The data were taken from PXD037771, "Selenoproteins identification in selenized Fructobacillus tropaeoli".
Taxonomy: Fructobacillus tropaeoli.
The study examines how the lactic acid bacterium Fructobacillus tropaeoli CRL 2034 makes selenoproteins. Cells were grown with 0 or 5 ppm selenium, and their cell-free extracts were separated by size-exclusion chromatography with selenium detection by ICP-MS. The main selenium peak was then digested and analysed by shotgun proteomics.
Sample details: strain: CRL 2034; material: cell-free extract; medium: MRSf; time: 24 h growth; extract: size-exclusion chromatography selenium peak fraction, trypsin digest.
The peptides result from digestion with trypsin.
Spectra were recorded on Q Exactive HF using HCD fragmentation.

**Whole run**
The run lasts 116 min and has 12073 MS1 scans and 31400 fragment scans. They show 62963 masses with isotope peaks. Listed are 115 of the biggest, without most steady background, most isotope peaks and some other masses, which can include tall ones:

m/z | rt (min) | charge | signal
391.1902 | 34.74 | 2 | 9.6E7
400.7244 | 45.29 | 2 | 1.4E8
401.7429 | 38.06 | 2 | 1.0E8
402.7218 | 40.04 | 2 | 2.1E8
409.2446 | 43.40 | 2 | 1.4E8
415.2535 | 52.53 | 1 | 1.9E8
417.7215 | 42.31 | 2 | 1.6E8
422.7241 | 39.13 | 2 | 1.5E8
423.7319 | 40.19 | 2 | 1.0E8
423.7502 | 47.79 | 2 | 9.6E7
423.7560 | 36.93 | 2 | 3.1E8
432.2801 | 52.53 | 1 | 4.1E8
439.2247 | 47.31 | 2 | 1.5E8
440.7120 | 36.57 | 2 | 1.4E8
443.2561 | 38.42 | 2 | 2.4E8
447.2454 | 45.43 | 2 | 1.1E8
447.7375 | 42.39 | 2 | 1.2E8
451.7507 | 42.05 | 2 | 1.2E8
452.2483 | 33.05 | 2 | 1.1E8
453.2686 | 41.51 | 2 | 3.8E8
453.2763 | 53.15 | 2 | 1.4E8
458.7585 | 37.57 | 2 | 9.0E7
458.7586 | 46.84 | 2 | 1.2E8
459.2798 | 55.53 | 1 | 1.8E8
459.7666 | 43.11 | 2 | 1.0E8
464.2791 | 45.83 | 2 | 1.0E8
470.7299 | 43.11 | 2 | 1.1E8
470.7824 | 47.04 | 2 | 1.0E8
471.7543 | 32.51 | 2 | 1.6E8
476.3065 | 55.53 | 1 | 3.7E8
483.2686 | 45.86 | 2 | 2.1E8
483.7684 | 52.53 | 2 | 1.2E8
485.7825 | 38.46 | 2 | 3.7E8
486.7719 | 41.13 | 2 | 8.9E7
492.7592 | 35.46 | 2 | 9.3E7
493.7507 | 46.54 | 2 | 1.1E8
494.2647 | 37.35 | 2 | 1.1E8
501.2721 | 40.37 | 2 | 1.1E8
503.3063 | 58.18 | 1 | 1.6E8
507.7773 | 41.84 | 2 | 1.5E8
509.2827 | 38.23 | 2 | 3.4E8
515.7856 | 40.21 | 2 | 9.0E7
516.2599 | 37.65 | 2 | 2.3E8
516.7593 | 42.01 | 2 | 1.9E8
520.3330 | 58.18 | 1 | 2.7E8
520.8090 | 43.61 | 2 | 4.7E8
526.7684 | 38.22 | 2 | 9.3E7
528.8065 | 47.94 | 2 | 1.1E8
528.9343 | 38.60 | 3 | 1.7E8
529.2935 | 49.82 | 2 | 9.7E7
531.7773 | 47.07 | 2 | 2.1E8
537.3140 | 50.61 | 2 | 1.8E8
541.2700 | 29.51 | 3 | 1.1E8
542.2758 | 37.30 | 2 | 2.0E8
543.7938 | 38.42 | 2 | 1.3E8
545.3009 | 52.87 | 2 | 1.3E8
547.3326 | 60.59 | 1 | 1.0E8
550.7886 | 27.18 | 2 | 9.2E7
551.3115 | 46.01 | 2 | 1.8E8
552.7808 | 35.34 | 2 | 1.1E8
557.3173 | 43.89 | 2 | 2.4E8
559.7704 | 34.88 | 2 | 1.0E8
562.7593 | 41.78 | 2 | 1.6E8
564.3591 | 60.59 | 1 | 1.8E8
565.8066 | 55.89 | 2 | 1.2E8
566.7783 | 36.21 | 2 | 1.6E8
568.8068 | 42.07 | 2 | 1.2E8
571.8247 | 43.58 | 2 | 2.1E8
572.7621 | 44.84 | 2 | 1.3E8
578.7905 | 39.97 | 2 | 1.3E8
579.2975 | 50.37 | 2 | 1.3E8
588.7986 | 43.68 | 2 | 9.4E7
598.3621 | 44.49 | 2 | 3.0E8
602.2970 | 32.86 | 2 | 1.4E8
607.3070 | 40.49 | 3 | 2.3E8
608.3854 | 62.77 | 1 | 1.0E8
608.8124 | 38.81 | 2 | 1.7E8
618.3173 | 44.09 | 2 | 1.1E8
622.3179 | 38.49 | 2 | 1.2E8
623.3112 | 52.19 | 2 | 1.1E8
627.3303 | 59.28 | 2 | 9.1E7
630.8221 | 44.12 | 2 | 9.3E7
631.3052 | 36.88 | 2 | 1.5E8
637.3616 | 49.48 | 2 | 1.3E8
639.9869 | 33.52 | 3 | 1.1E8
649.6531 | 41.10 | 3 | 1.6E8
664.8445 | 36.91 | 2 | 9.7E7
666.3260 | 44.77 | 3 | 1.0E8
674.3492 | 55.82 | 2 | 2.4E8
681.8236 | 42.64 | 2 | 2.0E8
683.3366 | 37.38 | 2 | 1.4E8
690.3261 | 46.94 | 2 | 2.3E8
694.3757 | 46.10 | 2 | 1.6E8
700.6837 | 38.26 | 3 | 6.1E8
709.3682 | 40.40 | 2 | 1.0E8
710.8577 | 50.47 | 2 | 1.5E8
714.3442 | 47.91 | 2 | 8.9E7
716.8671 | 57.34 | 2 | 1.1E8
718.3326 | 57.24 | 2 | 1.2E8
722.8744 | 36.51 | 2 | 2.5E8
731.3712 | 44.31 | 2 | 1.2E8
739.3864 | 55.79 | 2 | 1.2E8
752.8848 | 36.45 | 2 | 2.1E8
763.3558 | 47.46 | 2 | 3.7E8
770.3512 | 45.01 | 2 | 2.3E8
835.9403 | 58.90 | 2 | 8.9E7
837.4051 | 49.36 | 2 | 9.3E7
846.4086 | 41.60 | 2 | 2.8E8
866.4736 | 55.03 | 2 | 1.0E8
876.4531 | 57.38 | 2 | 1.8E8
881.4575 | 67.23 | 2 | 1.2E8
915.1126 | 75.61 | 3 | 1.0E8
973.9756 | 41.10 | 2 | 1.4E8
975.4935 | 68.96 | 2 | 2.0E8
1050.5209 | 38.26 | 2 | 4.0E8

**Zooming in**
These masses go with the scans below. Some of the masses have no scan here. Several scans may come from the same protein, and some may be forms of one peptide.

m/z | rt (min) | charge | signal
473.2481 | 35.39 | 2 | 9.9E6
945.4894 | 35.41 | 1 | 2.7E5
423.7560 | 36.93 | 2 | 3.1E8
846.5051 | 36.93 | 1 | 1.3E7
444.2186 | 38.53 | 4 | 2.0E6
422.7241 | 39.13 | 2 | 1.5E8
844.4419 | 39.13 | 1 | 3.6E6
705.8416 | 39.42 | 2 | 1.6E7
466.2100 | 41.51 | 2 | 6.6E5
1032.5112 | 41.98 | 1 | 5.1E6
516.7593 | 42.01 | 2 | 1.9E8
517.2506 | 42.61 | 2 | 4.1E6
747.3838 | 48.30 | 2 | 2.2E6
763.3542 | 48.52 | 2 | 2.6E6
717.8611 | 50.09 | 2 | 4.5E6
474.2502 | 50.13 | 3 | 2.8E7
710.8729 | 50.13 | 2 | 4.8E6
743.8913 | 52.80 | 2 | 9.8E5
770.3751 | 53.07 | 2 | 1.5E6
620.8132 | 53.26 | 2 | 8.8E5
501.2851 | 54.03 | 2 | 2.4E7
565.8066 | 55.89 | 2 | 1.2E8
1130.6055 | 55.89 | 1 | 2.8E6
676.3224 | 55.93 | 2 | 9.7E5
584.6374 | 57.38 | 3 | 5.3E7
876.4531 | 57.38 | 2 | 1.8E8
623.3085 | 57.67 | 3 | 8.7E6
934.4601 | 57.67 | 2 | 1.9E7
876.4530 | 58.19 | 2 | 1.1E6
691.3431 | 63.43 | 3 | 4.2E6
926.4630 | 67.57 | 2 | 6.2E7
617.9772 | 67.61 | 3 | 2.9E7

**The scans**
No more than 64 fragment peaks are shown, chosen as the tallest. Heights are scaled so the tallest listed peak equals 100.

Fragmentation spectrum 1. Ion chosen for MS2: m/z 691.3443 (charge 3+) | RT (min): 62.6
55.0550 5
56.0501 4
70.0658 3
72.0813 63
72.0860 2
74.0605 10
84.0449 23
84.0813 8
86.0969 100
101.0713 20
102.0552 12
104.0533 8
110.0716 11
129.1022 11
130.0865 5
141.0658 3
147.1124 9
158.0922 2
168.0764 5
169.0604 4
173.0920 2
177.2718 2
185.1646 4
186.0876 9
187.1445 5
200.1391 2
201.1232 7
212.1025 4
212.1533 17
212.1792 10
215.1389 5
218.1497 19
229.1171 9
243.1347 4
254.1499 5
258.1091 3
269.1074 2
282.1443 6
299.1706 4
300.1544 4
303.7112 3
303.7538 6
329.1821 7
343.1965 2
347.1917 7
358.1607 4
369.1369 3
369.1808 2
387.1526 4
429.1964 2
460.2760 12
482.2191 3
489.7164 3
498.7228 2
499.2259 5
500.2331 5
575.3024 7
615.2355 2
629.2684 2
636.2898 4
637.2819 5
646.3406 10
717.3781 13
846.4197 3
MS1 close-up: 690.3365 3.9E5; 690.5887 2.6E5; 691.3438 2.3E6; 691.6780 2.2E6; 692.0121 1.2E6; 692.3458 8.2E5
Ranked matches: {"QGISMHMQTLVEAADLEAK": "99%"}
From: Or a related oxidoreductase (FadH2) (R53137_KAKDMLNK_00078, A0ABN9YIA0)
Labelled peaks:
  147.1124 y1 +K
  74.0605 y1++
  218.1497 y2 +A
  347.1917 y3 +E
  460.2760 y4 +L
  575.3024 y5 +D
  646.3406 y6 +A
  717.3781 y7 +A
  846.4197 y8 +E
  186.0876 b2 +QG
  299.1706 b3 +I
  129.1022 y1-H2O
  130.0865 y1-NH3
  200.1391 y2-H2O
  201.1232 y2-NH3
  329.1821 y3-H2O
  168.0764 b2-H2O
  169.0604 b2-NH3
  282.1443 b3-NH3
  369.1808 b4-NH3
  636.2898 b6-H2O
  637.2819 b6-NH3
  498.7228 b9-H2O++
  101.0713 a1
  158.0922 a2
  187.1445 int TL-CO
  215.1389 int TL
  229.1171 int VE
  243.1347 int LE
  258.1091 int AAD
  269.1074 int MH
  300.1544 int VEA
  343.1965 int QTL
  358.1607 int DLE
  387.1526 int EAAD
  429.1964 int ADLE
  72.0813 imm V
  84.0449 imm E-H2O
  84.0813 imm K-NH3
  86.0969 imm L/I
  102.0552 imm E
  104.0533 imm M
  110.0716 imm H

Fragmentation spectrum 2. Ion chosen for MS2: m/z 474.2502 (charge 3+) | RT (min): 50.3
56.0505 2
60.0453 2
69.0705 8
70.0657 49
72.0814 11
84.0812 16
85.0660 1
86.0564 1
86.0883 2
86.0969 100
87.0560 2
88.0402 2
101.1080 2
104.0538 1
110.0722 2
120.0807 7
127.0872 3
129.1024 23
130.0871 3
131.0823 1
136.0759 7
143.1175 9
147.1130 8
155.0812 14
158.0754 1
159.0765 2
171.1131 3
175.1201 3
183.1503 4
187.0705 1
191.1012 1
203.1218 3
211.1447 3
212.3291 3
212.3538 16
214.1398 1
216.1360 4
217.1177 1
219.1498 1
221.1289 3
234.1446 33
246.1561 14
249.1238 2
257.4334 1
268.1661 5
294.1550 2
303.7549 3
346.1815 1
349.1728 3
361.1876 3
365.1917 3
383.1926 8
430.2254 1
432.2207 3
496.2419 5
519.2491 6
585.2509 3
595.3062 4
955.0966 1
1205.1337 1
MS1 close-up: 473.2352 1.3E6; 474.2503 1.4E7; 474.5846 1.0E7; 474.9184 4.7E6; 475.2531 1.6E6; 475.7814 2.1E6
Ranked matches: {"IPGIDSDKVFDSK": "99%"}
From: Or a related oxidoreductase (FadH2) (R53137_KAKDMLNK_00078, A0ABN9YIA0)
Labelled peaks:
  147.1130 y1 +K
  234.1446 y2 +S
  349.1728 y3 +D
  496.2419 y4 +F
  595.3062 y5 +V
  211.1447 b2 +IP
  268.1661 b3 +G
  129.1024 y1-H2O
  130.0871 y1-NH3
  216.1360 y2-H2O
  217.1177 y2-NH3
  183.1503 a2
  127.0872 int PG-CO
  143.1175 int GI-CO
  155.0812 int PG
  171.1131 int GI
  383.1926 int PGID
  585.2509 int PGIDSD
  60.0453 imm S
  70.0657 imm P
  72.0814 imm V
  84.0812 imm K-NH3
  86.0969 imm L/I
  88.0402 imm D
  101.1080 imm K
  120.0807 imm F

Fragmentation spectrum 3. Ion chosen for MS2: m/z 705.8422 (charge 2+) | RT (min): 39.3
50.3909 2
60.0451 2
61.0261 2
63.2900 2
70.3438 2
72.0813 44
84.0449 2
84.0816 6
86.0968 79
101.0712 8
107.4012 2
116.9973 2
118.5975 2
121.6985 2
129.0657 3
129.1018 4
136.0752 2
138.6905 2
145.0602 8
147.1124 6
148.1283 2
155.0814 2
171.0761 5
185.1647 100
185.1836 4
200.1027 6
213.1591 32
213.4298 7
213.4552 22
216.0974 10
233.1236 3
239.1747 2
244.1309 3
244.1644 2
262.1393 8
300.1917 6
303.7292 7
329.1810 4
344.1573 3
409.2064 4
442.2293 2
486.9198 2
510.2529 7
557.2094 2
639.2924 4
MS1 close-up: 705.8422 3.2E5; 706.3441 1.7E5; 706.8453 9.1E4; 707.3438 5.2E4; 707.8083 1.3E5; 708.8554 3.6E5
Ranked matches: {"LVSGAQSEETFDK": "99%"}
From: Or a related oxidoreductase (FadH2) (R53137_KAKDMLNK_00078, A0ABN9YIA0)
Labelled peaks:
  147.1124 y1 +K
  262.1393 y2 +D
  409.2064 y3 +F
  510.2529 y4 +T
  639.2924 y5 +E
  213.1591 b2 +LV
  300.1917 b3 +S
  129.1018 y1-H2O
  244.1309 y2-H2O
  185.1647 a2
  129.0657 int GA
  145.0602 int SG
  200.1027 int AQ
  216.0974 int QS
  344.1573 int SGAQ
  60.0451 imm S
  72.0813 imm V
  84.0449 imm E-H2O
  84.0816 imm K-NH3
  86.0968 imm L/I
  101.0712 imm Q

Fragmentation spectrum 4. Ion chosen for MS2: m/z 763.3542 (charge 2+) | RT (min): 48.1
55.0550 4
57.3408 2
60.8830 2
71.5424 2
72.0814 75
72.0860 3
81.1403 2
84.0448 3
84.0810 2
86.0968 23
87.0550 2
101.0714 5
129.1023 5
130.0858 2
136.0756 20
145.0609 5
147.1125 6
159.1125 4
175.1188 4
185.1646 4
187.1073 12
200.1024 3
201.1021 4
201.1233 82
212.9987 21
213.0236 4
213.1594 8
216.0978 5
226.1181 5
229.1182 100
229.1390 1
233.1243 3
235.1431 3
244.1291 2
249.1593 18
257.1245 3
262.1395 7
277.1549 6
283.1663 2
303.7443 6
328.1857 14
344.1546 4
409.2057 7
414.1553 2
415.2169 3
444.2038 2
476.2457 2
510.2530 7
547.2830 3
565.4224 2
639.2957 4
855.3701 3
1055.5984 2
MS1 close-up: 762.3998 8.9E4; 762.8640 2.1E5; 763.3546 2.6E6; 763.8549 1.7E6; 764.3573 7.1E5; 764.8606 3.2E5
Against scan 3, this peptide measures about 115.02 Da heavier. Recurring here: scan 3's y1, y2, y3, y4 and y5. Moved by the same mass: scan 3's b2 to 328.1857 (b3 here), b3 to 415.2169 (b4 here).
Ranked matches: {"DLVSGAQSEETFDK": "99%"}
From: Or a related oxidoreductase (FadH2) (R53137_KAKDMLNK_00078, A0ABN9YIA0)
Labelled peaks:
  147.1125 y1 +K
  262.1395 y2 +D
  409.2057 y3 +F
  510.2530 y4 +T
  639.2957 y5 +E
  855.3701 y7 +SE
  229.1182 b2 +DL
  328.1857 b3 +V
  415.2169 b4 +S
  129.1023 y1-H2O
  130.0858 y1-NH3
  244.1291 y2-H2O
  201.1233 a2
  145.0609 int SG
  159.1125 int VS-CO
  185.1646 int LV-CO
  187.1073 int VS
  200.1024 int AQ
  213.1594 int LV
  216.0978 int QS
  257.1245 int GAQ
  344.1546 int SGAQ
  72.0814 imm V
  84.0448 imm E-H2O
  84.0810 imm K-NH3
  86.0968 imm L/I
  101.0714 imm Q

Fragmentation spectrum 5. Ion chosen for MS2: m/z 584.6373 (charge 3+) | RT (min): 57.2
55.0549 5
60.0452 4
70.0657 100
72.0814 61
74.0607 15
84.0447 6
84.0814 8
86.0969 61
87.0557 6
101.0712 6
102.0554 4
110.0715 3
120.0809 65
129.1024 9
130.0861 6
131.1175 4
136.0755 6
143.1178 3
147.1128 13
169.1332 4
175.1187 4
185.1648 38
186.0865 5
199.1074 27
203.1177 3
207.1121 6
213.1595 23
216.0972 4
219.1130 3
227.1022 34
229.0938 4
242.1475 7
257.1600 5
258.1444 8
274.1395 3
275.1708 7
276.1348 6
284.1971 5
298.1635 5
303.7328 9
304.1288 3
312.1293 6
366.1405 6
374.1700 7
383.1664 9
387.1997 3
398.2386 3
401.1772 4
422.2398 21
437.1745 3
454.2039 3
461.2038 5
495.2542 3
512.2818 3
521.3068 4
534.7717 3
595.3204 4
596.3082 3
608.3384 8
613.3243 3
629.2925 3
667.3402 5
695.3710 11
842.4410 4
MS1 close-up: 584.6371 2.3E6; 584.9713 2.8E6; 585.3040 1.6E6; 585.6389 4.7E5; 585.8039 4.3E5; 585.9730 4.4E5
Ranked matches: {"VLANNTAPEFSSVFQK": "99%"}
From: Or a related oxidoreductase (FadH2) (R53137_KAKDMLNK_00078, A0ABN9YIA0)
Labelled peaks:
  147.1128 y1 +K
  74.0607 y1++
  275.1708 y2 +Q
  422.2398 y3 +F
  521.3068 y4 +V
  608.3384 y5 +S
  695.3710 y6 +S
  842.4410 y7 +F
  534.7717 y9++ +PE
  213.1595 b2 +VL
  284.1971 b3 +A
  398.2386 b4 +N
  512.2818 b5 +N
  613.3243 b6 +T
  129.1024 y1-H2O
  130.0861 y1-NH3
  257.1600 y2-H2O
  258.1444 y2-NH3
  495.2542 b5-NH3
  595.3204 b6-H2O
  596.3082 b6-NH3
  667.3402 b7-NH3
  185.1648 a2
  186.0865 int AN
  199.1074 int PE-CO
  216.0972 int NT
  227.1022 int PE
  229.0938 int NN
  274.1395 int SSV
  276.1348 int FQ
  374.1700 int PEF
  401.1772 int ANNT
  461.2038 int PEFS
  60.0452 imm S
  70.0657 imm P
  72.0814 imm V
  84.0447 imm E-H2O
  84.0814 imm K-NH3
  86.0969 imm L/I
  87.0557 imm N
  101.0712 imm Q
  102.0554 imm E
  120.0809 imm F

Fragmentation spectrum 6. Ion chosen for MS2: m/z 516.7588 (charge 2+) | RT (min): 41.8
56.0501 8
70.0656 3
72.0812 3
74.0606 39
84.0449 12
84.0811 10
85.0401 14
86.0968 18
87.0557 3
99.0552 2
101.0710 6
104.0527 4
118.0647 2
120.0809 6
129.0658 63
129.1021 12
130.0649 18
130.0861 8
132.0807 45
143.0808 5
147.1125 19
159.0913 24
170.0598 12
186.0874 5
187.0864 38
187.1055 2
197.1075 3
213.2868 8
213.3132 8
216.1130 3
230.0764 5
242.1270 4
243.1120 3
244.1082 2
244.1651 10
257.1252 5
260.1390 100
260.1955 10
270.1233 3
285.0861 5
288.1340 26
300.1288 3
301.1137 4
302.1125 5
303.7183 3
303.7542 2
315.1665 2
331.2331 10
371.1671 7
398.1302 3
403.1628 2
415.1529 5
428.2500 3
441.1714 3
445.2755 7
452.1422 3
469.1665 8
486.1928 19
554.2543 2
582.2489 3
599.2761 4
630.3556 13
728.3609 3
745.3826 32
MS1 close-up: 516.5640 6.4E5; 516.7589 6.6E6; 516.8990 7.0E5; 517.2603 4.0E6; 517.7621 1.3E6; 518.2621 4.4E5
Ranked matches: {"TWDNANALK": "99%"}
From: Or a related oxidoreductase (FadH2) (R53137_KAKDMLNK_00078, A0ABN9YIA0)
Labelled peaks:
  147.1125 y1 +K
  260.1955 y2 +L
  331.2331 y3 +A
  445.2755 y4 +N
  630.3556 y6 +NA
  745.3826 y7 +D
  288.1340 b2 +TW
  403.1628 b3 +D
  129.1021 y1-H2O
  130.0861 y1-NH3
  428.2500 y4-NH3
  728.3609 y7-NH3
  270.1233 b2-H2O
  74.0606 a1
  260.1390 a2
  186.0874 int NA
  230.0764 int DN
  257.1252 int ANA
  300.1288 int NAN
  301.1137 int DNA
  302.1125 int WD
  371.1671 int NANA
  415.1529 int DNAN
  84.0811 imm K-NH3
  86.0968 imm L/I
  87.0557 imm N
  159.0913 imm W

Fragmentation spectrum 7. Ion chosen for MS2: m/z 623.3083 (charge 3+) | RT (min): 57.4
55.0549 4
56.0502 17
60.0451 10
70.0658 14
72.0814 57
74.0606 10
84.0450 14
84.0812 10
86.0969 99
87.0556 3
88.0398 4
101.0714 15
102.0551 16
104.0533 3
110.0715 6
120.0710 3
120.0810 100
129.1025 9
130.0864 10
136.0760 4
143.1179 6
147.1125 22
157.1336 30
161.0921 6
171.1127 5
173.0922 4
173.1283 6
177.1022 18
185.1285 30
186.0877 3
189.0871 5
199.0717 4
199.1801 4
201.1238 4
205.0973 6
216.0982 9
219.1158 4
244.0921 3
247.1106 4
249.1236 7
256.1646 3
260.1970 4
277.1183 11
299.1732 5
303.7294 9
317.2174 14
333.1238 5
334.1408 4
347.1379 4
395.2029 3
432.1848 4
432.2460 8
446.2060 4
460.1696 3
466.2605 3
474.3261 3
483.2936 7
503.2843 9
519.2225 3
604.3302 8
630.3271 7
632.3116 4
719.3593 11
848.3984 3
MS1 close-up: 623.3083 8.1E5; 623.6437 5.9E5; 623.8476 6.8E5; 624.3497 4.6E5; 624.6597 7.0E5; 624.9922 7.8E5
Ranked matches: {"LALGQM[Oxidation]VSGFEDTADGIK": "99%"}
From: Or a related oxidoreductase (FadH2) (R53137_KAKDMLNK_00078, A0ABN9YIA0)
Labelled peaks:
  147.1125 y1 +K
  74.0606 y1++
  260.1970 y2 +I
  317.2174 y3 +G
  432.2460 y4 +D
  503.2843 y5 +A
  604.3302 y6 +T
  719.3593 y7 +D
  848.3984 y8 +E
  185.1285 b2 +LA
  483.2936 b5 +LGQ
  630.3271 b6 +M[Oxidation]
  129.1025 y1-H2O
  130.0864 y1-NH3
  466.2605 b5-NH3
  157.1336 a2
  143.1179 int LG-CO
  171.1127 int LG
  173.0922 int TA
  177.1022 int GF-CO
  186.0877 int GQ
  205.0973 int GF
  219.1158 int M[Oxidation]V-CO
  244.0921 int ADG
  247.1106 int M[Oxidation]V
  249.1236 int FE-CO
  277.1183 int FE
  299.1732 int LGQ
  333.1238 int GQM[Oxidation]
  334.1408 int M[Oxidation]VS
  446.2060 int LGQM[Oxidation]
  60.0451 imm S
  72.0814 imm V
  84.0450 imm E-H2O
  84.0812 imm K-NH3
  86.0969 imm L/I
  88.0398 imm D
  101.0714 imm Q
  102.0551 imm E
  104.0533 imm M
  120.0810 imm F

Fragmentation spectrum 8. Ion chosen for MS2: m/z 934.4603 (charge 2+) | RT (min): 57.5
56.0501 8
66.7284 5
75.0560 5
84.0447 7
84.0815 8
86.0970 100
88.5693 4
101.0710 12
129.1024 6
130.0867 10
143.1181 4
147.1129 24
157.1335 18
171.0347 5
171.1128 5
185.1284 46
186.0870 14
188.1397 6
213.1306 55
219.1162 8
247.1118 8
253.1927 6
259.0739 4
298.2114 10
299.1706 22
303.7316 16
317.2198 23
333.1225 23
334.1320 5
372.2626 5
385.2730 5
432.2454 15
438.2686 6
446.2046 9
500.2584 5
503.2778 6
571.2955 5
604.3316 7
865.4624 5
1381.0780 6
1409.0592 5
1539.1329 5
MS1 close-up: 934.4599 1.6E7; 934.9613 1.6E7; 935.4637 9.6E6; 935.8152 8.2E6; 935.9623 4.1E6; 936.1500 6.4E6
Same neutral mass as scan 7, in a different charge state and at about the same time. Recurring here: scan 7's b2, y1, y3, y4, y5 and y6.
Ranked matches: {"LALGQM[Oxidation]VSGFEDTADGIK": "90%"}
From: Or a related oxidoreductase (FadH2) (R53137_KAKDMLNK_00078, A0ABN9YIA0)
Labelled peaks:
  147.1129 y1 +K
  317.2198 y3 +GI
  432.2454 y4 +D
  503.2778 y5 +A
  604.3316 y6 +T
  185.1284 b2 +LA
  298.2114 b3 +L
  129.1024 y1-H2O
  130.0867 y1-NH3
  157.1335 a2
  143.1181 int LG-CO
  171.1128 int LG
  186.0870 int GQ
  219.1162 int M[Oxidation]V-CO
  247.1118 int M[Oxidation]V
  299.1706 int LGQ
  333.1225 int GQM[Oxidation]
  446.2046 int LGQM[Oxidation]
  84.0447 imm E-H2O
  84.0815 imm K-NH3
  86.0970 imm L/I
  101.0710 imm Q

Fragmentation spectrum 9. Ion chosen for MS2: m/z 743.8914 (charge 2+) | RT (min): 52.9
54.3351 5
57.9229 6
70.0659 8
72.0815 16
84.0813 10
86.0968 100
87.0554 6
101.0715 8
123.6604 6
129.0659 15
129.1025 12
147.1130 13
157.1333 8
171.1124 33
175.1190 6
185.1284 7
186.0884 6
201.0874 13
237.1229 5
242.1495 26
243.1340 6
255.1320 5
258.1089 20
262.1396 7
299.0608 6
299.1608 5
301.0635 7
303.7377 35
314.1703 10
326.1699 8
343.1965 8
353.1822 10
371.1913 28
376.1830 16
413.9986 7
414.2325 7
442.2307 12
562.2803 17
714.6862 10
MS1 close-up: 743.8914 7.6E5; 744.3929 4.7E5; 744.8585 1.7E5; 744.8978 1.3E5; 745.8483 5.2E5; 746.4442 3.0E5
Ranked matches: {"IGAELAEQLSVNDK": "99%"}
From: Or a related oxidoreductase (FadH2) (R53137_KAKDMLNK_00078, A0ABN9YIA0)
Labelled peaks:
  147.1130 y1 +K
  262.1396 y2 +D
  376.1830 y3 +N
  562.2803 y5 +SV
  171.1124 b2 +IG
  242.1495 b3 +A
  371.1913 b4 +E
  129.1025 y1-H2O
  353.1822 b4-H2O
  343.1965 a4
  129.0659 int GA
  157.1333 int LA-CO
  185.1284 int LA
  201.0874 int AE
  243.1340 int EL
  258.1089 int EQ
  314.1703 int AEL
  414.2325 int LSVN
  442.2307 int LAEQ
  72.0815 imm V
  84.0813 imm K-NH3
  86.0968 imm L/I
  87.0554 imm N
  101.0715 imm Q

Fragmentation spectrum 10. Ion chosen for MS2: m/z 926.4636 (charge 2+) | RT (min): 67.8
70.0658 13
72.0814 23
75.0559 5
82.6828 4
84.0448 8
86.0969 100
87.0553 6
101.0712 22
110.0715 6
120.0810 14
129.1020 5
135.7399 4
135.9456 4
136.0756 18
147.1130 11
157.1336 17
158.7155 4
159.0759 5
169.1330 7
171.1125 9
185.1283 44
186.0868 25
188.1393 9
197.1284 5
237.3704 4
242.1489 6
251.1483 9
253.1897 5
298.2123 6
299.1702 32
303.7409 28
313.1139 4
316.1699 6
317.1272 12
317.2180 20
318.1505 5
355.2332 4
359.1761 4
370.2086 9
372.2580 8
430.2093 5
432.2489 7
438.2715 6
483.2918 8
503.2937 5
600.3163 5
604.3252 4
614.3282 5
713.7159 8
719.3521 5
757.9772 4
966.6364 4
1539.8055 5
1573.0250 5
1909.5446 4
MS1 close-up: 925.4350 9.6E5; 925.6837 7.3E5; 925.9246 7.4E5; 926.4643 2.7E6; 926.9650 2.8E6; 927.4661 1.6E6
Relative to scan 7, this peptide measures about 15.99 Da lighter. Shared peaks include that scan's b2, b5, y1, y3, y4, y6 and y7. Shifted by that mass: scan 7's b6 to 614.3282.
Ranked matches: {"LALGQMVSGFEDTADGIK": "99%"}
From: Or a related oxidoreductase (FadH2) (R53137_KAKDMLNK_00078, A0ABN9YIA0)
Labelled peaks:
  147.1130 y1 +K
  317.2180 y3 +GI
  432.2489 y4 +D
  604.3252 y6 +TA
  719.3521 y7 +D
  185.1283 b2 +LA
  298.2123 b3 +L
  355.2332 b4 +G
  483.2918 b5 +Q
  614.3282 b6 +M
  129.1020 y1-H2O
  157.1336 a2
  171.1125 int LG
  186.0868 int GQ
  242.1489 int ALG
  299.1702 int LGQ
  317.1272 int GQM
  318.1505 int MVS
  359.1761 int QMV
  370.2086 int ALGQ
  430.2093 int LGQM
  72.0814 imm V
  84.0448 imm E-H2O
  86.0969 imm L/I
  101.0712 imm Q
  120.0810 imm F

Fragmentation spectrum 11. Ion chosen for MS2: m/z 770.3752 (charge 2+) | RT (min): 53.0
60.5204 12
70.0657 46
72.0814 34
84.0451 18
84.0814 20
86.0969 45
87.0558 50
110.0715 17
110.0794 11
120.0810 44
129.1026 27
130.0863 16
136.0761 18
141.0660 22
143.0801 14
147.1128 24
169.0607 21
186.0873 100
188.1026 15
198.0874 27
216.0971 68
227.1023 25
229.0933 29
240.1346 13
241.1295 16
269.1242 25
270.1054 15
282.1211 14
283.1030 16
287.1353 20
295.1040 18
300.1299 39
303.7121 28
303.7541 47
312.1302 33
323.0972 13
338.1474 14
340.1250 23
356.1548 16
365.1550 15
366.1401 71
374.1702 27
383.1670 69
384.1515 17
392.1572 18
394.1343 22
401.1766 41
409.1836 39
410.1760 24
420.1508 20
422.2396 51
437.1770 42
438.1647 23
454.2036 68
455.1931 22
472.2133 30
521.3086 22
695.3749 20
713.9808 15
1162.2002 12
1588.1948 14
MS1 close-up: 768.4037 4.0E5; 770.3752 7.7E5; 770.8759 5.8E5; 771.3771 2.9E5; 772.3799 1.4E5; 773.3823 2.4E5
Compared with scan 5, this peptide measures about 212.15 Da lighter. Recurring here: scan 5's y1, y3, y4 and y6. Moved by the same mass: scan 5's b4 to 186.0873 (b2 here), b5 to 300.1299 (b3 here), b6 to 401.1766 (b4 here).
Ranked matches: {"ANNTAPEFSSVFQK": "99%"}
From: Or a related oxidoreductase (FadH2) (R53137_KAKDMLNK_00078, A0ABN9YIA0)
Labelled peaks:
  147.1128 y1 +K
  422.2396 y3 +FQ
  521.3086 y4 +V
  695.3749 y6 +SS
  186.0873 b2 +AN
  300.1299 b3 +N
  401.1766 b4 +T
  472.2133 b5 +A
  129.1026 y1-H2O
  130.0863 y1-NH3
  169.0607 b2-NH3
  282.1211 b3-H2O
  283.1030 b3-NH3
  383.1670 b4-H2O
  384.1515 b4-NH3
  454.2036 b5-H2O
  455.1931 b5-NH3
  188.1026 int NT-CO
  198.0874 int NT-H2O
  216.0971 int NT
  227.1023 int PE
  229.0933 int NN
  269.1242 int NTA-H2O
  287.1353 int NTA
  374.1702 int PEF
  70.0657 imm P
  72.0814 imm V
  84.0451 imm E-H2O
  84.0814 imm K-NH3
  87.0558 imm N
  120.0810 imm F

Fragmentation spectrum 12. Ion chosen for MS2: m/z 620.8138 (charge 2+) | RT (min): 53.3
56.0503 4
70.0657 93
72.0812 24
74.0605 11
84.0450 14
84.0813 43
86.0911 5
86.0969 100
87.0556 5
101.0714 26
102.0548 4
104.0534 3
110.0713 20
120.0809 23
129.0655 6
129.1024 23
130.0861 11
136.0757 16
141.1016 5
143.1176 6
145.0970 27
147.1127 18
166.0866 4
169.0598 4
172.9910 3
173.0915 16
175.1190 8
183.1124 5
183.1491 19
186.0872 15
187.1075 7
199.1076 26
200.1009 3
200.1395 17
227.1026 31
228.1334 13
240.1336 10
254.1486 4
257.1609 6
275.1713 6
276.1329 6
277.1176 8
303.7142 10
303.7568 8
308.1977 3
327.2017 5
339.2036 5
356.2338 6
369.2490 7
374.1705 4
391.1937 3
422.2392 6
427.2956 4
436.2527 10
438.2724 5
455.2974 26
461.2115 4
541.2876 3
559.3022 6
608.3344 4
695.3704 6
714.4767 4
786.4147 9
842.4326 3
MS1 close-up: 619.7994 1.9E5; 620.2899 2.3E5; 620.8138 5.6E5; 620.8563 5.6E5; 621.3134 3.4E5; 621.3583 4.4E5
Compared with scan 11, this peptide measures about 299.12 Da lighter. The peaks in common include that scan's y1, y3 and y6. Shifted by that mass: scan 11's b5 to 173.0915 (b2 here).
Ranked matches: {"TAPEFSSVFQK": "90%"}
From: Or a related oxidoreductase (FadH2) (R53137_KAKDMLNK_00078, A0ABN9YIA0)
Labelled peaks:
  147.1127 y1 +K
  275.1713 y2 +Q
  422.2392 y3 +F
  608.3344 y5 +SV
  695.3704 y6 +S
  842.4326 y7 +F
  173.0915 b2 +TA
  129.1024 y1-H2O
  130.0861 y1-NH3
  257.1609 y2-H2O
  74.0605 a1
  145.0970 a2
  374.1705 int PEF
  70.0657 imm P
  72.0812 imm V
  84.0450 imm E-H2O
  84.0813 imm K-NH3
  101.0714 imm Q
  102.0548 imm E
  120.0809 imm F

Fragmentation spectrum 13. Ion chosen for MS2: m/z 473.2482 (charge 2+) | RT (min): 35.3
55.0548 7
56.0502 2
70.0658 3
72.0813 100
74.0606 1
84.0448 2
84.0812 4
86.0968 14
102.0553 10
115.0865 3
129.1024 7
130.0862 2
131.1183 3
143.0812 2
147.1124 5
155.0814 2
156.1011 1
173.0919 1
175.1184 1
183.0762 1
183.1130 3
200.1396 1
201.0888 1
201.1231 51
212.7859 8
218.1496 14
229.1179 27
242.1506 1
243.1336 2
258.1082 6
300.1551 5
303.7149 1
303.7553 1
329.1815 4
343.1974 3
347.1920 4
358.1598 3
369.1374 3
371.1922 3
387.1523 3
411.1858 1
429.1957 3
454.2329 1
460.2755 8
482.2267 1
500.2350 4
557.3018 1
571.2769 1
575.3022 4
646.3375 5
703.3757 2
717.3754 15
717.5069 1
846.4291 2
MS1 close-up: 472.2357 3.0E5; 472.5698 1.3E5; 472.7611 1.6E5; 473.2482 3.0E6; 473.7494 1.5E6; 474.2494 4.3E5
Against scan 1, the neutral mass is about 1126.53 Da lighter. Shared peaks include scan 1's y1, y2, y3, y4, y5, y6 and y7.
Ranked matches: {"VEAADLEAK": "99%"}
From: Or a related oxidoreductase (FadH2) (R53137_KAKDMLNK_00078, A0ABN9YIA0)
Labelled peaks:
  147.1124 y1 +K
  218.1496 y2 +A
  347.1920 y3 +E
  460.2755 y4 +L
  575.3022 y5 +D
  646.3375 y6 +A
  717.3754 y7 +A
  229.1179 b2 +VE
  300.1551 b3 +A
  371.1922 b4 +A
  129.1024 y1-H2O
  130.0862 y1-NH3
  200.1396 y2-H2O
  329.1815 y3-H2O
  201.1231 a2
  343.1974 a4
  115.0865 int AA-CO
  143.0812 int AA
  173.0919 int EA-CO
  183.0762 int EA-H2O
  201.0888 int EA
  243.1336 int LE
  258.1082 int AAD
  358.1598 int DLE
  387.1523 int EAAD
  429.1957 int ADLE
  72.0813 imm V
  84.0448 imm E-H2O
  84.0812 imm K-NH3
  86.0968 imm L/I
  102.0553 imm E

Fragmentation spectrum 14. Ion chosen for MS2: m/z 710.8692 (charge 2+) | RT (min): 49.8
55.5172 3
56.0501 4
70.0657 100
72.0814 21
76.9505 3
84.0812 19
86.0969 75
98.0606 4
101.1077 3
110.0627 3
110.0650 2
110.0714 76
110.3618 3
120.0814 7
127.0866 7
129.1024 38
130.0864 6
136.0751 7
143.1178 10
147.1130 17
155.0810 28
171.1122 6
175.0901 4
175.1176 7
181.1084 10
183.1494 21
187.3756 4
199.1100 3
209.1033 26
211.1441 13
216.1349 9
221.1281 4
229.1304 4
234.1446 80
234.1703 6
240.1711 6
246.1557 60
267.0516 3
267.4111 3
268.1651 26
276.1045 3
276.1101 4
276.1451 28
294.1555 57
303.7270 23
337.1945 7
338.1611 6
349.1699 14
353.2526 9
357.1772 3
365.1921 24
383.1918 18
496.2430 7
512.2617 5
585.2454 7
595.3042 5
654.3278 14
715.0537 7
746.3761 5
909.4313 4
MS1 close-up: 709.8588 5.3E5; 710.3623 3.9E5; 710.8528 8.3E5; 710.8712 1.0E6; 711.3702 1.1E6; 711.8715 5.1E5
The same neutral mass as scan 2, at another charge and at about the same time. Recurring here: that scan's b2, b3, y1, y2, y3, y4 and y5.
Ranked matches: {"IPGIDSDKVFDSK": "99%"}
From: Or a related oxidoreductase (FadH2) (R53137_KAKDMLNK_00078, A0ABN9YIA0)
Labelled peaks:
  147.1130 y1 +K
  234.1446 y2 +S
  349.1699 y3 +D
  496.2430 y4 +F
  595.3042 y5 +V
  654.3278 y12++
  211.1441 b2 +IP
  268.1651 b3 +G
  129.1024 y1-H2O
  130.0864 y1-NH3
  216.1349 y2-H2O
  183.1494 a2
  240.1711 a3
  127.0866 int PG-CO
  143.1178 int GI-CO
  155.0810 int PG
  171.1122 int GI
  383.1918 int PGID
  70.0657 imm P
  72.0814 imm V
  84.0812 imm K-NH3
  86.0969 imm L/I
  101.1077 imm K
  120.0814 imm F
Looks chimeric with: GVHAFYNLSADAR (2+), giving y1 175.1176, y2 246.1557, b3 294.1555, b4 365.1921, b5 512.2617, y7 746.3761

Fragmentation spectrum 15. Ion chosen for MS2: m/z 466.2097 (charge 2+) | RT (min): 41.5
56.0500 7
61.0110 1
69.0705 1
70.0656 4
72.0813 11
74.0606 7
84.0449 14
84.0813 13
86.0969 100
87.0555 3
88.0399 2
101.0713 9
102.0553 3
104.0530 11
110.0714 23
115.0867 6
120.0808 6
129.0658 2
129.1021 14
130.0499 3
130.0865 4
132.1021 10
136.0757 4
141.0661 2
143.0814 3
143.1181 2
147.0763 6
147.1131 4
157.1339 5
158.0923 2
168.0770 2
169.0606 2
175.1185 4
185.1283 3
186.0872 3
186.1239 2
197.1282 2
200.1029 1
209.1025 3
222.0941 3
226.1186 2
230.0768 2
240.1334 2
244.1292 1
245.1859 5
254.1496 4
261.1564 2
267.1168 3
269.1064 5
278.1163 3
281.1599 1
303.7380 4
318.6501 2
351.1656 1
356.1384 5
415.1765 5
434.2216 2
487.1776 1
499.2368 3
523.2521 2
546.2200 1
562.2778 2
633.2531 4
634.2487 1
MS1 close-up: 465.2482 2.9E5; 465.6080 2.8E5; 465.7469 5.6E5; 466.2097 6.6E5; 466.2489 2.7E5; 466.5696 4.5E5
Ranked matches: {"QGISMHMQ": "90%"}
From: Or a related oxidoreductase (FadH2) (R53137_KAKDMLNK_00078, A0ABN9YIA0)
Labelled peaks:
  147.0763 y1 +Q
  278.1163 y2 +M
  415.1765 y3 +H
  546.2200 y4 +M
  633.2531 y5 +S
  186.0872 b2 +QG
  129.0658 y1-H2O
  130.0499 y1-NH3
  168.0770 b2-H2O
  169.0606 b2-NH3
  281.1599 b3-H2O
  499.2368 b5-H2O
  318.6501 b6-H2O++
  101.0713 a1
  158.0923 a2
  269.1064 int MH
  356.1384 int SMH
  487.1776 int SMHM
  84.0449 imm Q-NH3
  86.0969 imm L/I
  104.0530 imm M
  110.0714 imm H

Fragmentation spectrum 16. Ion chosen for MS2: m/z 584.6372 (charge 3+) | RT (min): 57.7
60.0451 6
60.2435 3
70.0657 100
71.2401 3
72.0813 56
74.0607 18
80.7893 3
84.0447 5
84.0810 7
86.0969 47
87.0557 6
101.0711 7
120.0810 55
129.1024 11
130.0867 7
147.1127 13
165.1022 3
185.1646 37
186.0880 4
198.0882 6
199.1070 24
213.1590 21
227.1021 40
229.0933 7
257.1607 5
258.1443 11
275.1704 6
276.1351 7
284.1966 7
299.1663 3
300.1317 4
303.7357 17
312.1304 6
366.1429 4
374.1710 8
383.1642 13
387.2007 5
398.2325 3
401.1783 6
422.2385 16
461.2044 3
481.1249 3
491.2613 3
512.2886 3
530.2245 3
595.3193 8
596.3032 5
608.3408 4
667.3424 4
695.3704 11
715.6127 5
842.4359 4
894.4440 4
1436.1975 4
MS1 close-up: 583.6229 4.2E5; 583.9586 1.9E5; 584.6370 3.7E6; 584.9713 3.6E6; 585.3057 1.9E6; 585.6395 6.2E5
Same precursor as scan 5 and at about the same time. Recurring here: that scan's b5, y1, y1++, y2, y3, y5, y6 and y7.
Ranked matches: {"VLANNTAPEFSSVFQK": "99%"}
From: Or a related oxidoreductase (FadH2) (R53137_KAKDMLNK_00078, A0ABN9YIA0)
Labelled peaks:
  147.1127 y1 +K
  74.0607 y1++
  275.1704 y2 +Q
  422.2385 y3 +F
  608.3408 y5 +SV
  695.3704 y6 +S
  842.4359 y7 +F
  213.1590 b2 +VL
  284.1966 b3 +A
  398.2325 b4 +N
  512.2886 b5 +N
  129.1024 y1-H2O
  130.0867 y1-NH3
  257.1607 y2-H2O
  258.1443 y2-NH3
  595.3193 b6-H2O
  596.3032 b6-NH3
  667.3424 b7-NH3
  185.1646 a2
  186.0880 int AN
  199.1070 int PE-CO
  227.1021 int PE
  229.0933 int NN
  276.1351 int FQ
  300.1317 int ANN
  374.1710 int PEF
  401.1783 int ANNT
  461.2044 int PEFS
  60.0451 imm S
  70.0657 imm P
  72.0813 imm V
  84.0447 imm E-H2O
  84.0810 imm K-NH3
  86.0969 imm L/I
  87.0557 imm N
  101.0711 imm Q
  120.0810 imm F

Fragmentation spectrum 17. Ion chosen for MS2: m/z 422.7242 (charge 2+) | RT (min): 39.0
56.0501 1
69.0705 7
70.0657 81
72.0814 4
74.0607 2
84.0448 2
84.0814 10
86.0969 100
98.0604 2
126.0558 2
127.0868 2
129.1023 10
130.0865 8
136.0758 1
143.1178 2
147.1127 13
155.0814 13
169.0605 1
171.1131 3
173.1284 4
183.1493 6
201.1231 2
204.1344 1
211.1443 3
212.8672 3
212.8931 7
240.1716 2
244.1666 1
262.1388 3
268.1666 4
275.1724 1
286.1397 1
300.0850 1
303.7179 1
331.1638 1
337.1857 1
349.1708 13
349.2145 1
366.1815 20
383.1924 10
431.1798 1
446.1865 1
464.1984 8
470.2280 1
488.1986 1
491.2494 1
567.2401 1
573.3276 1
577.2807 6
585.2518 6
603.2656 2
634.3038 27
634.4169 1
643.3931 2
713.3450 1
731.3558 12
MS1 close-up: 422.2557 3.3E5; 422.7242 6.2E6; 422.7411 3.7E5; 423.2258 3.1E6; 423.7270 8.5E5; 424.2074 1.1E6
Relative to scan 14, the neutral mass is about 576.29 Da lighter. Recurring here: that scan's b2, b3 and y1. Moved by the same mass, divided by the ion's charge: scan 14's y12++ to 366.1815 (y7++ here).
Ranked matches: {"IPGIDSDK": "99%"}
From: Or a related oxidoreductase (FadH2) (R53137_KAKDMLNK_00078, A0ABN9YIA0)
Labelled peaks:
  147.1127 y1 +K
  262.1388 y2 +D
  349.1708 y3 +S
  464.1984 y4 +D
  577.2807 y5 +I
  634.3038 y6 +G
  731.3558 y7 +P
  366.1815 y7++
  211.1443 b2 +IP
  268.1666 b3 +G
  129.1023 y1-H2O
  130.0865 y1-NH3
  331.1638 y3-H2O
  446.1865 y4-H2O
  713.3450 y7-H2O
  183.1493 a2
  240.1716 a3
  127.0868 int PG-CO
  143.1178 int GI-CO
  155.0814 int PG
  171.1131 int GI
  286.1397 int GID
  383.1924 int PGID
  431.1798 int IDSD
  585.2518 int PGIDSD
  70.0657 imm P
  84.0814 imm K-NH3
  86.0969 imm L/I

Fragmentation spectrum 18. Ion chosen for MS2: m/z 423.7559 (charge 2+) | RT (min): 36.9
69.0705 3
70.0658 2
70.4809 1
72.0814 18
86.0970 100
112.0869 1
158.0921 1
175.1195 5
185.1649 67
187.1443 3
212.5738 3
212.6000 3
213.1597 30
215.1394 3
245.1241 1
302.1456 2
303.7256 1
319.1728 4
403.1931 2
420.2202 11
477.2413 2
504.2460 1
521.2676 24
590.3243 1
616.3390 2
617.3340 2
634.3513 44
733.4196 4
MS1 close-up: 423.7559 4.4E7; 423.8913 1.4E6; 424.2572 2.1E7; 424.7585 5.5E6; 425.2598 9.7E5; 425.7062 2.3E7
Ranked matches: {"IVITTGSR": "99%"}
From: Or a related oxidoreductase (FadH2) (R53137_KAKDMLNK_00078, A0ABN9YIA0)
Labelled peaks:
  175.1195 y1 +R
  319.1728 y3 +GS
  420.2202 y4 +T
  521.2676 y5 +T
  634.3513 y6 +I
  733.4196 y7 +V
  213.1597 b2 +IV
  158.0921 y1-NH3
  245.1241 y2-NH3
  302.1456 y3-NH3
  403.1931 y4-NH3
  504.2460 y5-NH3
  616.3390 y6-H2O
  185.1649 a2
  187.1443 int IT-CO
  215.1394 int IT
  72.0814 imm V
  86.0970 imm L/I
  112.0869 imm R-NH3

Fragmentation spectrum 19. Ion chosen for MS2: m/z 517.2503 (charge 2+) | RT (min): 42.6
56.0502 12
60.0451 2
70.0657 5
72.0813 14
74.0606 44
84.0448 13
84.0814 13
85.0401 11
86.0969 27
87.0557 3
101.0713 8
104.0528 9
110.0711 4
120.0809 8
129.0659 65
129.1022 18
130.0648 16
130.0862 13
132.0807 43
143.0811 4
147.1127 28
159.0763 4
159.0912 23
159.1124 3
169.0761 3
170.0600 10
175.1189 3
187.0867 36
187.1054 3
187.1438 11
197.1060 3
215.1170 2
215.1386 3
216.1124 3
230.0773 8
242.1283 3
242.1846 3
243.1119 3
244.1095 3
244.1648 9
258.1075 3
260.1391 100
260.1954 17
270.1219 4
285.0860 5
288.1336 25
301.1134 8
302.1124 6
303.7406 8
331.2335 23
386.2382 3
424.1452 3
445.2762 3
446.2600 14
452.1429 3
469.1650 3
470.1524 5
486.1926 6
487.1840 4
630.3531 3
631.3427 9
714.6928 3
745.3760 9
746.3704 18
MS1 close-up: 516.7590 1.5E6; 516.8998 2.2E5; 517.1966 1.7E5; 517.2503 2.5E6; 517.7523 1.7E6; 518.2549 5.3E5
Compared with scan 6, the neutral mass is about 0.98 Da heavier. Recurring here: that scan's b2, y1, y2 and y3. Moved by the same mass: that scan's y4 to 446.2600, y6 to 631.3427, y7 to 746.3704.
Ranked matches: {"TWDNAN[Deamidated]ALK": "75%", "TWDN[Deamidated]ANALK": "20%"}
From: Or a related oxidoreductase (FadH2) (R53137_KAKDMLNK_00078, A0ABN9YIA0)
Labelled peaks under the best match:
  147.1127 y1 +K
  260.1954 y2 +L
  331.2335 y3 +A
  446.2600 y4 +N[Deamidated]
  631.3427 y6 +NA
  746.3704 y7 +D
  288.1336 b2 +TW
  129.1022 y1-H2O
  130.0862 y1-NH3
  242.1846 y2-H2O
  270.1219 b2-H2O
  74.0606 a1
  260.1391 a2
  230.0773 int DN
  258.1075 int AN[Deamidated]A
  301.1134 int DNA
  302.1124 int WD
  84.0814 imm K-NH3
  86.0969 imm L/I
  87.0557 imm N
  159.0912 imm W

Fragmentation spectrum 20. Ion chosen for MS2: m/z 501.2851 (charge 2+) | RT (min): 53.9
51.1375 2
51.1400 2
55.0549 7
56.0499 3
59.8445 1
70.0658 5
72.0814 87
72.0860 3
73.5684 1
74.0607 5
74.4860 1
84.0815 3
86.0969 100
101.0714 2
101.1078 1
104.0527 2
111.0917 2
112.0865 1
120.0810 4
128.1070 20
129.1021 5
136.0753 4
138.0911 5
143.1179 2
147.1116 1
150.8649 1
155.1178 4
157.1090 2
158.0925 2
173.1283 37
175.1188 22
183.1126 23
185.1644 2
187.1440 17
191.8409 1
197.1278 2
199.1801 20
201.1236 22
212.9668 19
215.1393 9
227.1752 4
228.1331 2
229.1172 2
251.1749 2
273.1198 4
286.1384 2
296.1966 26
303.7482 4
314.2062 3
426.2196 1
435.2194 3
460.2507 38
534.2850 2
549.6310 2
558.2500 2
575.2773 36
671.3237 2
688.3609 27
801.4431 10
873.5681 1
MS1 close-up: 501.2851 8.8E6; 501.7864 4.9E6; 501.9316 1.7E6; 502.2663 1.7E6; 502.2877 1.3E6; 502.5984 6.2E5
Ranked matches: {"VTLIDGLDR": "99%"}
From: Or a related oxidoreductase (FadH2) (R53137_KAKDMLNK_00078, A0ABN9YIA0)
Labelled peaks:
  175.1188 y1 +R
  460.2507 y4 +GLD
  575.2773 y5 +D
  688.3609 y6 +I
  801.4431 y7 +L
  201.1236 b2 +VT
  314.2062 b3 +L
  157.1090 y1-H2O
  158.0925 y1-NH3
  273.1198 y2-NH3
  558.2500 y5-NH3
  183.1126 b2-H2O
  296.1966 b3-H2O
  173.1283 a2
  187.1440 int TL-CO
  197.1278 int TL-H2O
  199.1801 int LI-CO
  215.1393 int TL
  227.1752 int LI
  229.1172 int ID
  286.1384 int IDG
  72.0814 imm V
  74.0607 imm T
  86.0969 imm L/I
  112.0865 imm R-NH3

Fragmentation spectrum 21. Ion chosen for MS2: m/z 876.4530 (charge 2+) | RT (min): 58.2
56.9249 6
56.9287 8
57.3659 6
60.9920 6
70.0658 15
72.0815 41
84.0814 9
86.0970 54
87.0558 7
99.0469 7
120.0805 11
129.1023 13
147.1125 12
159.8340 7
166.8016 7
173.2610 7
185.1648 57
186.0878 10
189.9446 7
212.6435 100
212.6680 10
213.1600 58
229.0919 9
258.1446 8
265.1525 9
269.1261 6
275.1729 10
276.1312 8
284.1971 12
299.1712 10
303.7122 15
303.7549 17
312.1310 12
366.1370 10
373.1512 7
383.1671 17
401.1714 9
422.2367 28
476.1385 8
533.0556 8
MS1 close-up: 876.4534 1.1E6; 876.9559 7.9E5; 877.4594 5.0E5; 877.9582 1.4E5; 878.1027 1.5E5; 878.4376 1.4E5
The same neutral mass as scan 5, at another charge. The peaks in common include scan 5's b2, b3, y1, y2 and y3.
Ranked matches: {"VLANNTAPEFSSVFQK": "90%"}
From: Or a related oxidoreductase (FadH2) (R53137_KAKDMLNK_00078, A0ABN9YIA0)
Labelled peaks:
  147.1125 y1 +K
  275.1729 y2 +Q
  422.2367 y3 +F
  213.1600 b2 +VL
  284.1971 b3 +A
  129.1023 y1-H2O
  258.1446 y2-NH3
  185.1648 a2
  186.0878 int AN
  229.0919 int NN
  299.1712 int LAN
  70.0658 imm P
  72.0815 imm V
  84.0814 imm K-NH3
  86.0970 imm L/I
  87.0558 imm N
  120.0805 imm F

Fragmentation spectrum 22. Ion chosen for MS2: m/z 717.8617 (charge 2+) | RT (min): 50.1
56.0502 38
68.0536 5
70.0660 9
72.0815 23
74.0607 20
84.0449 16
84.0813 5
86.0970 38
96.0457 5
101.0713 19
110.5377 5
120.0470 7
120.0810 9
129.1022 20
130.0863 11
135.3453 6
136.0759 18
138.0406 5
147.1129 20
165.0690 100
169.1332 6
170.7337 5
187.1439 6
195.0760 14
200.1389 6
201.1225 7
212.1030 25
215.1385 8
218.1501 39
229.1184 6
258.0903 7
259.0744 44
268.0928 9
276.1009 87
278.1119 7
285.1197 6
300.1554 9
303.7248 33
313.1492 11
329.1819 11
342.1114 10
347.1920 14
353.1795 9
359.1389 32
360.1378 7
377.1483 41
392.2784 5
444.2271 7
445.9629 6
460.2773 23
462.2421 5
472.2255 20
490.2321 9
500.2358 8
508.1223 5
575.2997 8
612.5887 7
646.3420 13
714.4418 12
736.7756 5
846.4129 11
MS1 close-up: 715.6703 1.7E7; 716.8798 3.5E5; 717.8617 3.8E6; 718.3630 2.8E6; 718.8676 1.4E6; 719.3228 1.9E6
Compared with scan 13, this peptide measures about 489.23 Da heavier. Recurring here: scan 13's y1, y2, y3, y4, y5 and y6.
Ranked matches: {"M[Oxidation]QTLVEAADLEAK": "99%"}
From: Or a related oxidoreductase (FadH2) (R53137_KAKDMLNK_00078, A0ABN9YIA0)
Labelled peaks:
  147.1129 y1 +K
  218.1501 y2 +A
  347.1920 y3 +E
  460.2773 y4 +L
  575.2997 y5 +D
  646.3420 y6 +A
  846.4129 y8 +EA
  276.1009 b2 +M[Oxidation]Q
  377.1483 b3 +T
  490.2321 b4 +L
  129.1022 y1-H2O
  130.0863 y1-NH3
  200.1389 y2-H2O
  201.1225 y2-NH3
  329.1819 y3-H2O
  212.1030 b2-CH4SO
  258.0903 b2-H2O
  259.0744 b2-NH3
  313.1492 b3-CH4SO
  359.1389 b3-H2O
  472.2255 b4-H2O
  120.0470 a1
  187.1439 int TL-CO
  215.1385 int TL
  229.1184 int VE
  300.1554 int VEA
  72.0815 imm V
  74.0607 imm T
  84.0449 imm E-H2O
  84.0813 imm K-NH3
  86.0970 imm L/I
  101.0713 imm Q

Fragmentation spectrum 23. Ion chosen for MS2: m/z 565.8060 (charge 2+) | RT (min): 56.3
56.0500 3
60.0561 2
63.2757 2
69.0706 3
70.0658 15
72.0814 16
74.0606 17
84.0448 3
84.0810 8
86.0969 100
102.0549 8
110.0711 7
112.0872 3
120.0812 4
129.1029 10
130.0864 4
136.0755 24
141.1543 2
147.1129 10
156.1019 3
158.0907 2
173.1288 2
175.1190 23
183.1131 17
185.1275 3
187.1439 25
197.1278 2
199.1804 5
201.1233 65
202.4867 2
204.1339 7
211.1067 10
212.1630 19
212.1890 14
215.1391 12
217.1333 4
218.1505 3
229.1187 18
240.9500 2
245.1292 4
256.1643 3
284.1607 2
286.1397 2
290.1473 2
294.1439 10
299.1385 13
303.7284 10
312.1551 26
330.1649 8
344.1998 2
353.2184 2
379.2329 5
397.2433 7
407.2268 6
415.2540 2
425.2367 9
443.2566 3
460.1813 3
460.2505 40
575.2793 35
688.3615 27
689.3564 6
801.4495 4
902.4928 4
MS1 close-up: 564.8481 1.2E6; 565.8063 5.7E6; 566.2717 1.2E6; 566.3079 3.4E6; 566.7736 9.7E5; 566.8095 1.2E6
Compared with scan 20, the neutral mass is about 129.04 Da heavier. Recurring here: that scan's y1, y4, y5, y6 and y7. Moved by the same mass: scan 20's b2 to 330.1649 (b3 here), b3 to 443.2566 (b4 here).
Ranked matches: {"EVTLIDGLDR": "99%"}
From: Or a related oxidoreductase (FadH2) (R53137_KAKDMLNK_00078, A0ABN9YIA0)
Labelled peaks:
  175.1190 y1 +R
  290.1473 y2 +D
  460.2505 y4 +GL
  575.2793 y5 +D
  688.3615 y6 +I
  801.4495 y7 +L
  902.4928 y8 +T
  229.1187 b2 +EV
  330.1649 b3 +T
  443.2566 b4 +L
  158.0907 y1-NH3
  211.1067 b2-H2O
  312.1551 b3-H2O
  425.2367 b4-H2O
  102.0549 a1
  201.1233 a2
  415.2540 a4
  187.1439 int TL-CO
  197.1278 int TL-H2O
  215.1391 int TL
  286.1397 int IDG
  72.0814 imm V
  74.0606 imm T
  84.0448 imm E-H2O
  86.0969 imm L/I
  112.0872 imm R-NH3

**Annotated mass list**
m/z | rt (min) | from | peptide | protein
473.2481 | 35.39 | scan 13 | VEAADLEAK | Or a related oxidoreductase (FadH2) (A0ABN9YIA0)
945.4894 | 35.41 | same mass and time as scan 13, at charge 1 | VEAADLEAK | Or a related oxidoreductase (FadH2) (A0ABN9YIA0)
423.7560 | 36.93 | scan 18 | IVITTGSR | Or a related oxidoreductase (FadH2) (A0ABN9YIA0)
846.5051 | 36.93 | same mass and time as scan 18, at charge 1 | IVITTGSR | Or a related oxidoreductase (FadH2) (A0ABN9YIA0)
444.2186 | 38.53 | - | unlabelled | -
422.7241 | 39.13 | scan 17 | IPGIDSDK | Or a related oxidoreductase (FadH2) (A0ABN9YIA0)
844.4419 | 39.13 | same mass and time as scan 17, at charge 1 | IPGIDSDK | Or a related oxidoreductase (FadH2) (A0ABN9YIA0)
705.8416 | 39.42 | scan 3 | LVSGAQSEETFDK | Or a related oxidoreductase (FadH2) (A0ABN9YIA0)
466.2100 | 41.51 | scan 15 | QGISMHMQ | Or a related oxidoreductase (FadH2) (A0ABN9YIA0)
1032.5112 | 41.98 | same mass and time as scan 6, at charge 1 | TWDNANALK | Or a related oxidoreductase (FadH2) (A0ABN9YIA0)
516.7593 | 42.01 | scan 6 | TWDNANALK | Or a related oxidoreductase (FadH2) (A0ABN9YIA0)
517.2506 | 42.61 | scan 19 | TWDNAN[Deamidated]ALK (site uncertain) | Or a related oxidoreductase (FadH2) (A0ABN9YIA0)
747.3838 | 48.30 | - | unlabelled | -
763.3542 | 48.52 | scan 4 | DLVSGAQSEETFDK | Or a related oxidoreductase (FadH2) (A0ABN9YIA0)
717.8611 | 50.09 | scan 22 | M[Oxidation]QTLVEAADLEAK | Or a related oxidoreductase (FadH2) (A0ABN9YIA0)
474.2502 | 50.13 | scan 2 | IPGIDSDKVFDSK | Or a related oxidoreductase (FadH2) (A0ABN9YIA0)
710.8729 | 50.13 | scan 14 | IPGIDSDKVFDSK | Or a related oxidoreductase (FadH2) (A0ABN9YIA0)
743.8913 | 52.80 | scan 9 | IGAELAEQLSVNDK | Or a related oxidoreductase (FadH2) (A0ABN9YIA0)
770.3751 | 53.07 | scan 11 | ANNTAPEFSSVFQK | Or a related oxidoreductase (FadH2) (A0ABN9YIA0)
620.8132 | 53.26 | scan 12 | TAPEFSSVFQK | Or a related oxidoreductase (FadH2) (A0ABN9YIA0)
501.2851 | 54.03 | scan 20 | VTLIDGLDR | Or a related oxidoreductase (FadH2) (A0ABN9YIA0)
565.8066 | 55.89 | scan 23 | EVTLIDGLDR | Or a related oxidoreductase (FadH2) (A0ABN9YIA0)
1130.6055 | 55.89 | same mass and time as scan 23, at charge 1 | EVTLIDGLDR | Or a related oxidoreductase (FadH2) (A0ABN9YIA0)
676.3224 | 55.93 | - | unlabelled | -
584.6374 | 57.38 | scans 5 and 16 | VLANNTAPEFSSVFQK | Or a related oxidoreductase (FadH2) (A0ABN9YIA0)
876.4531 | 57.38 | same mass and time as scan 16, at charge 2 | VLANNTAPEFSSVFQK | Or a related oxidoreductase (FadH2) (A0ABN9YIA0)
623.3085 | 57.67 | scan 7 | LALGQM[Oxidation]VSGFEDTADGIK | Or a related oxidoreductase (FadH2) (A0ABN9YIA0)
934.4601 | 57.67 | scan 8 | LALGQM[Oxidation]VSGFEDTADGIK | Or a related oxidoreductase (FadH2) (A0ABN9YIA0)
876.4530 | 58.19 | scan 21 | VLANNTAPEFSSVFQK | Or a related oxidoreductase (FadH2) (A0ABN9YIA0)
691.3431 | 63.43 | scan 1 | QGISMHMQTLVEAADLEAK | Or a related oxidoreductase (FadH2) (A0ABN9YIA0)
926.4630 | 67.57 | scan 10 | LALGQMVSGFEDTADGIK | Or a related oxidoreductase (FadH2) (A0ABN9YIA0)
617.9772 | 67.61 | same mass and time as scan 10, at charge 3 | LALGQMVSGFEDTADGIK | Or a related oxidoreductase (FadH2) (A0ABN9YIA0)

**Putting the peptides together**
- Scans 1, 2, 3, 4, 5, 6, 7, 8, 9, 10, 11, 12, 13, 14, 15, 16, 17, 18, 19, 20, 21, 22 and 23: 17 peptides of Or a related oxidoreductase (FadH2) (R53137_KAKDMLNK_00078, A0ABN9YIA0). These scans cover residues 69-87, 93-114, 120-141, 158-197 and 206-223 of its 446 residues.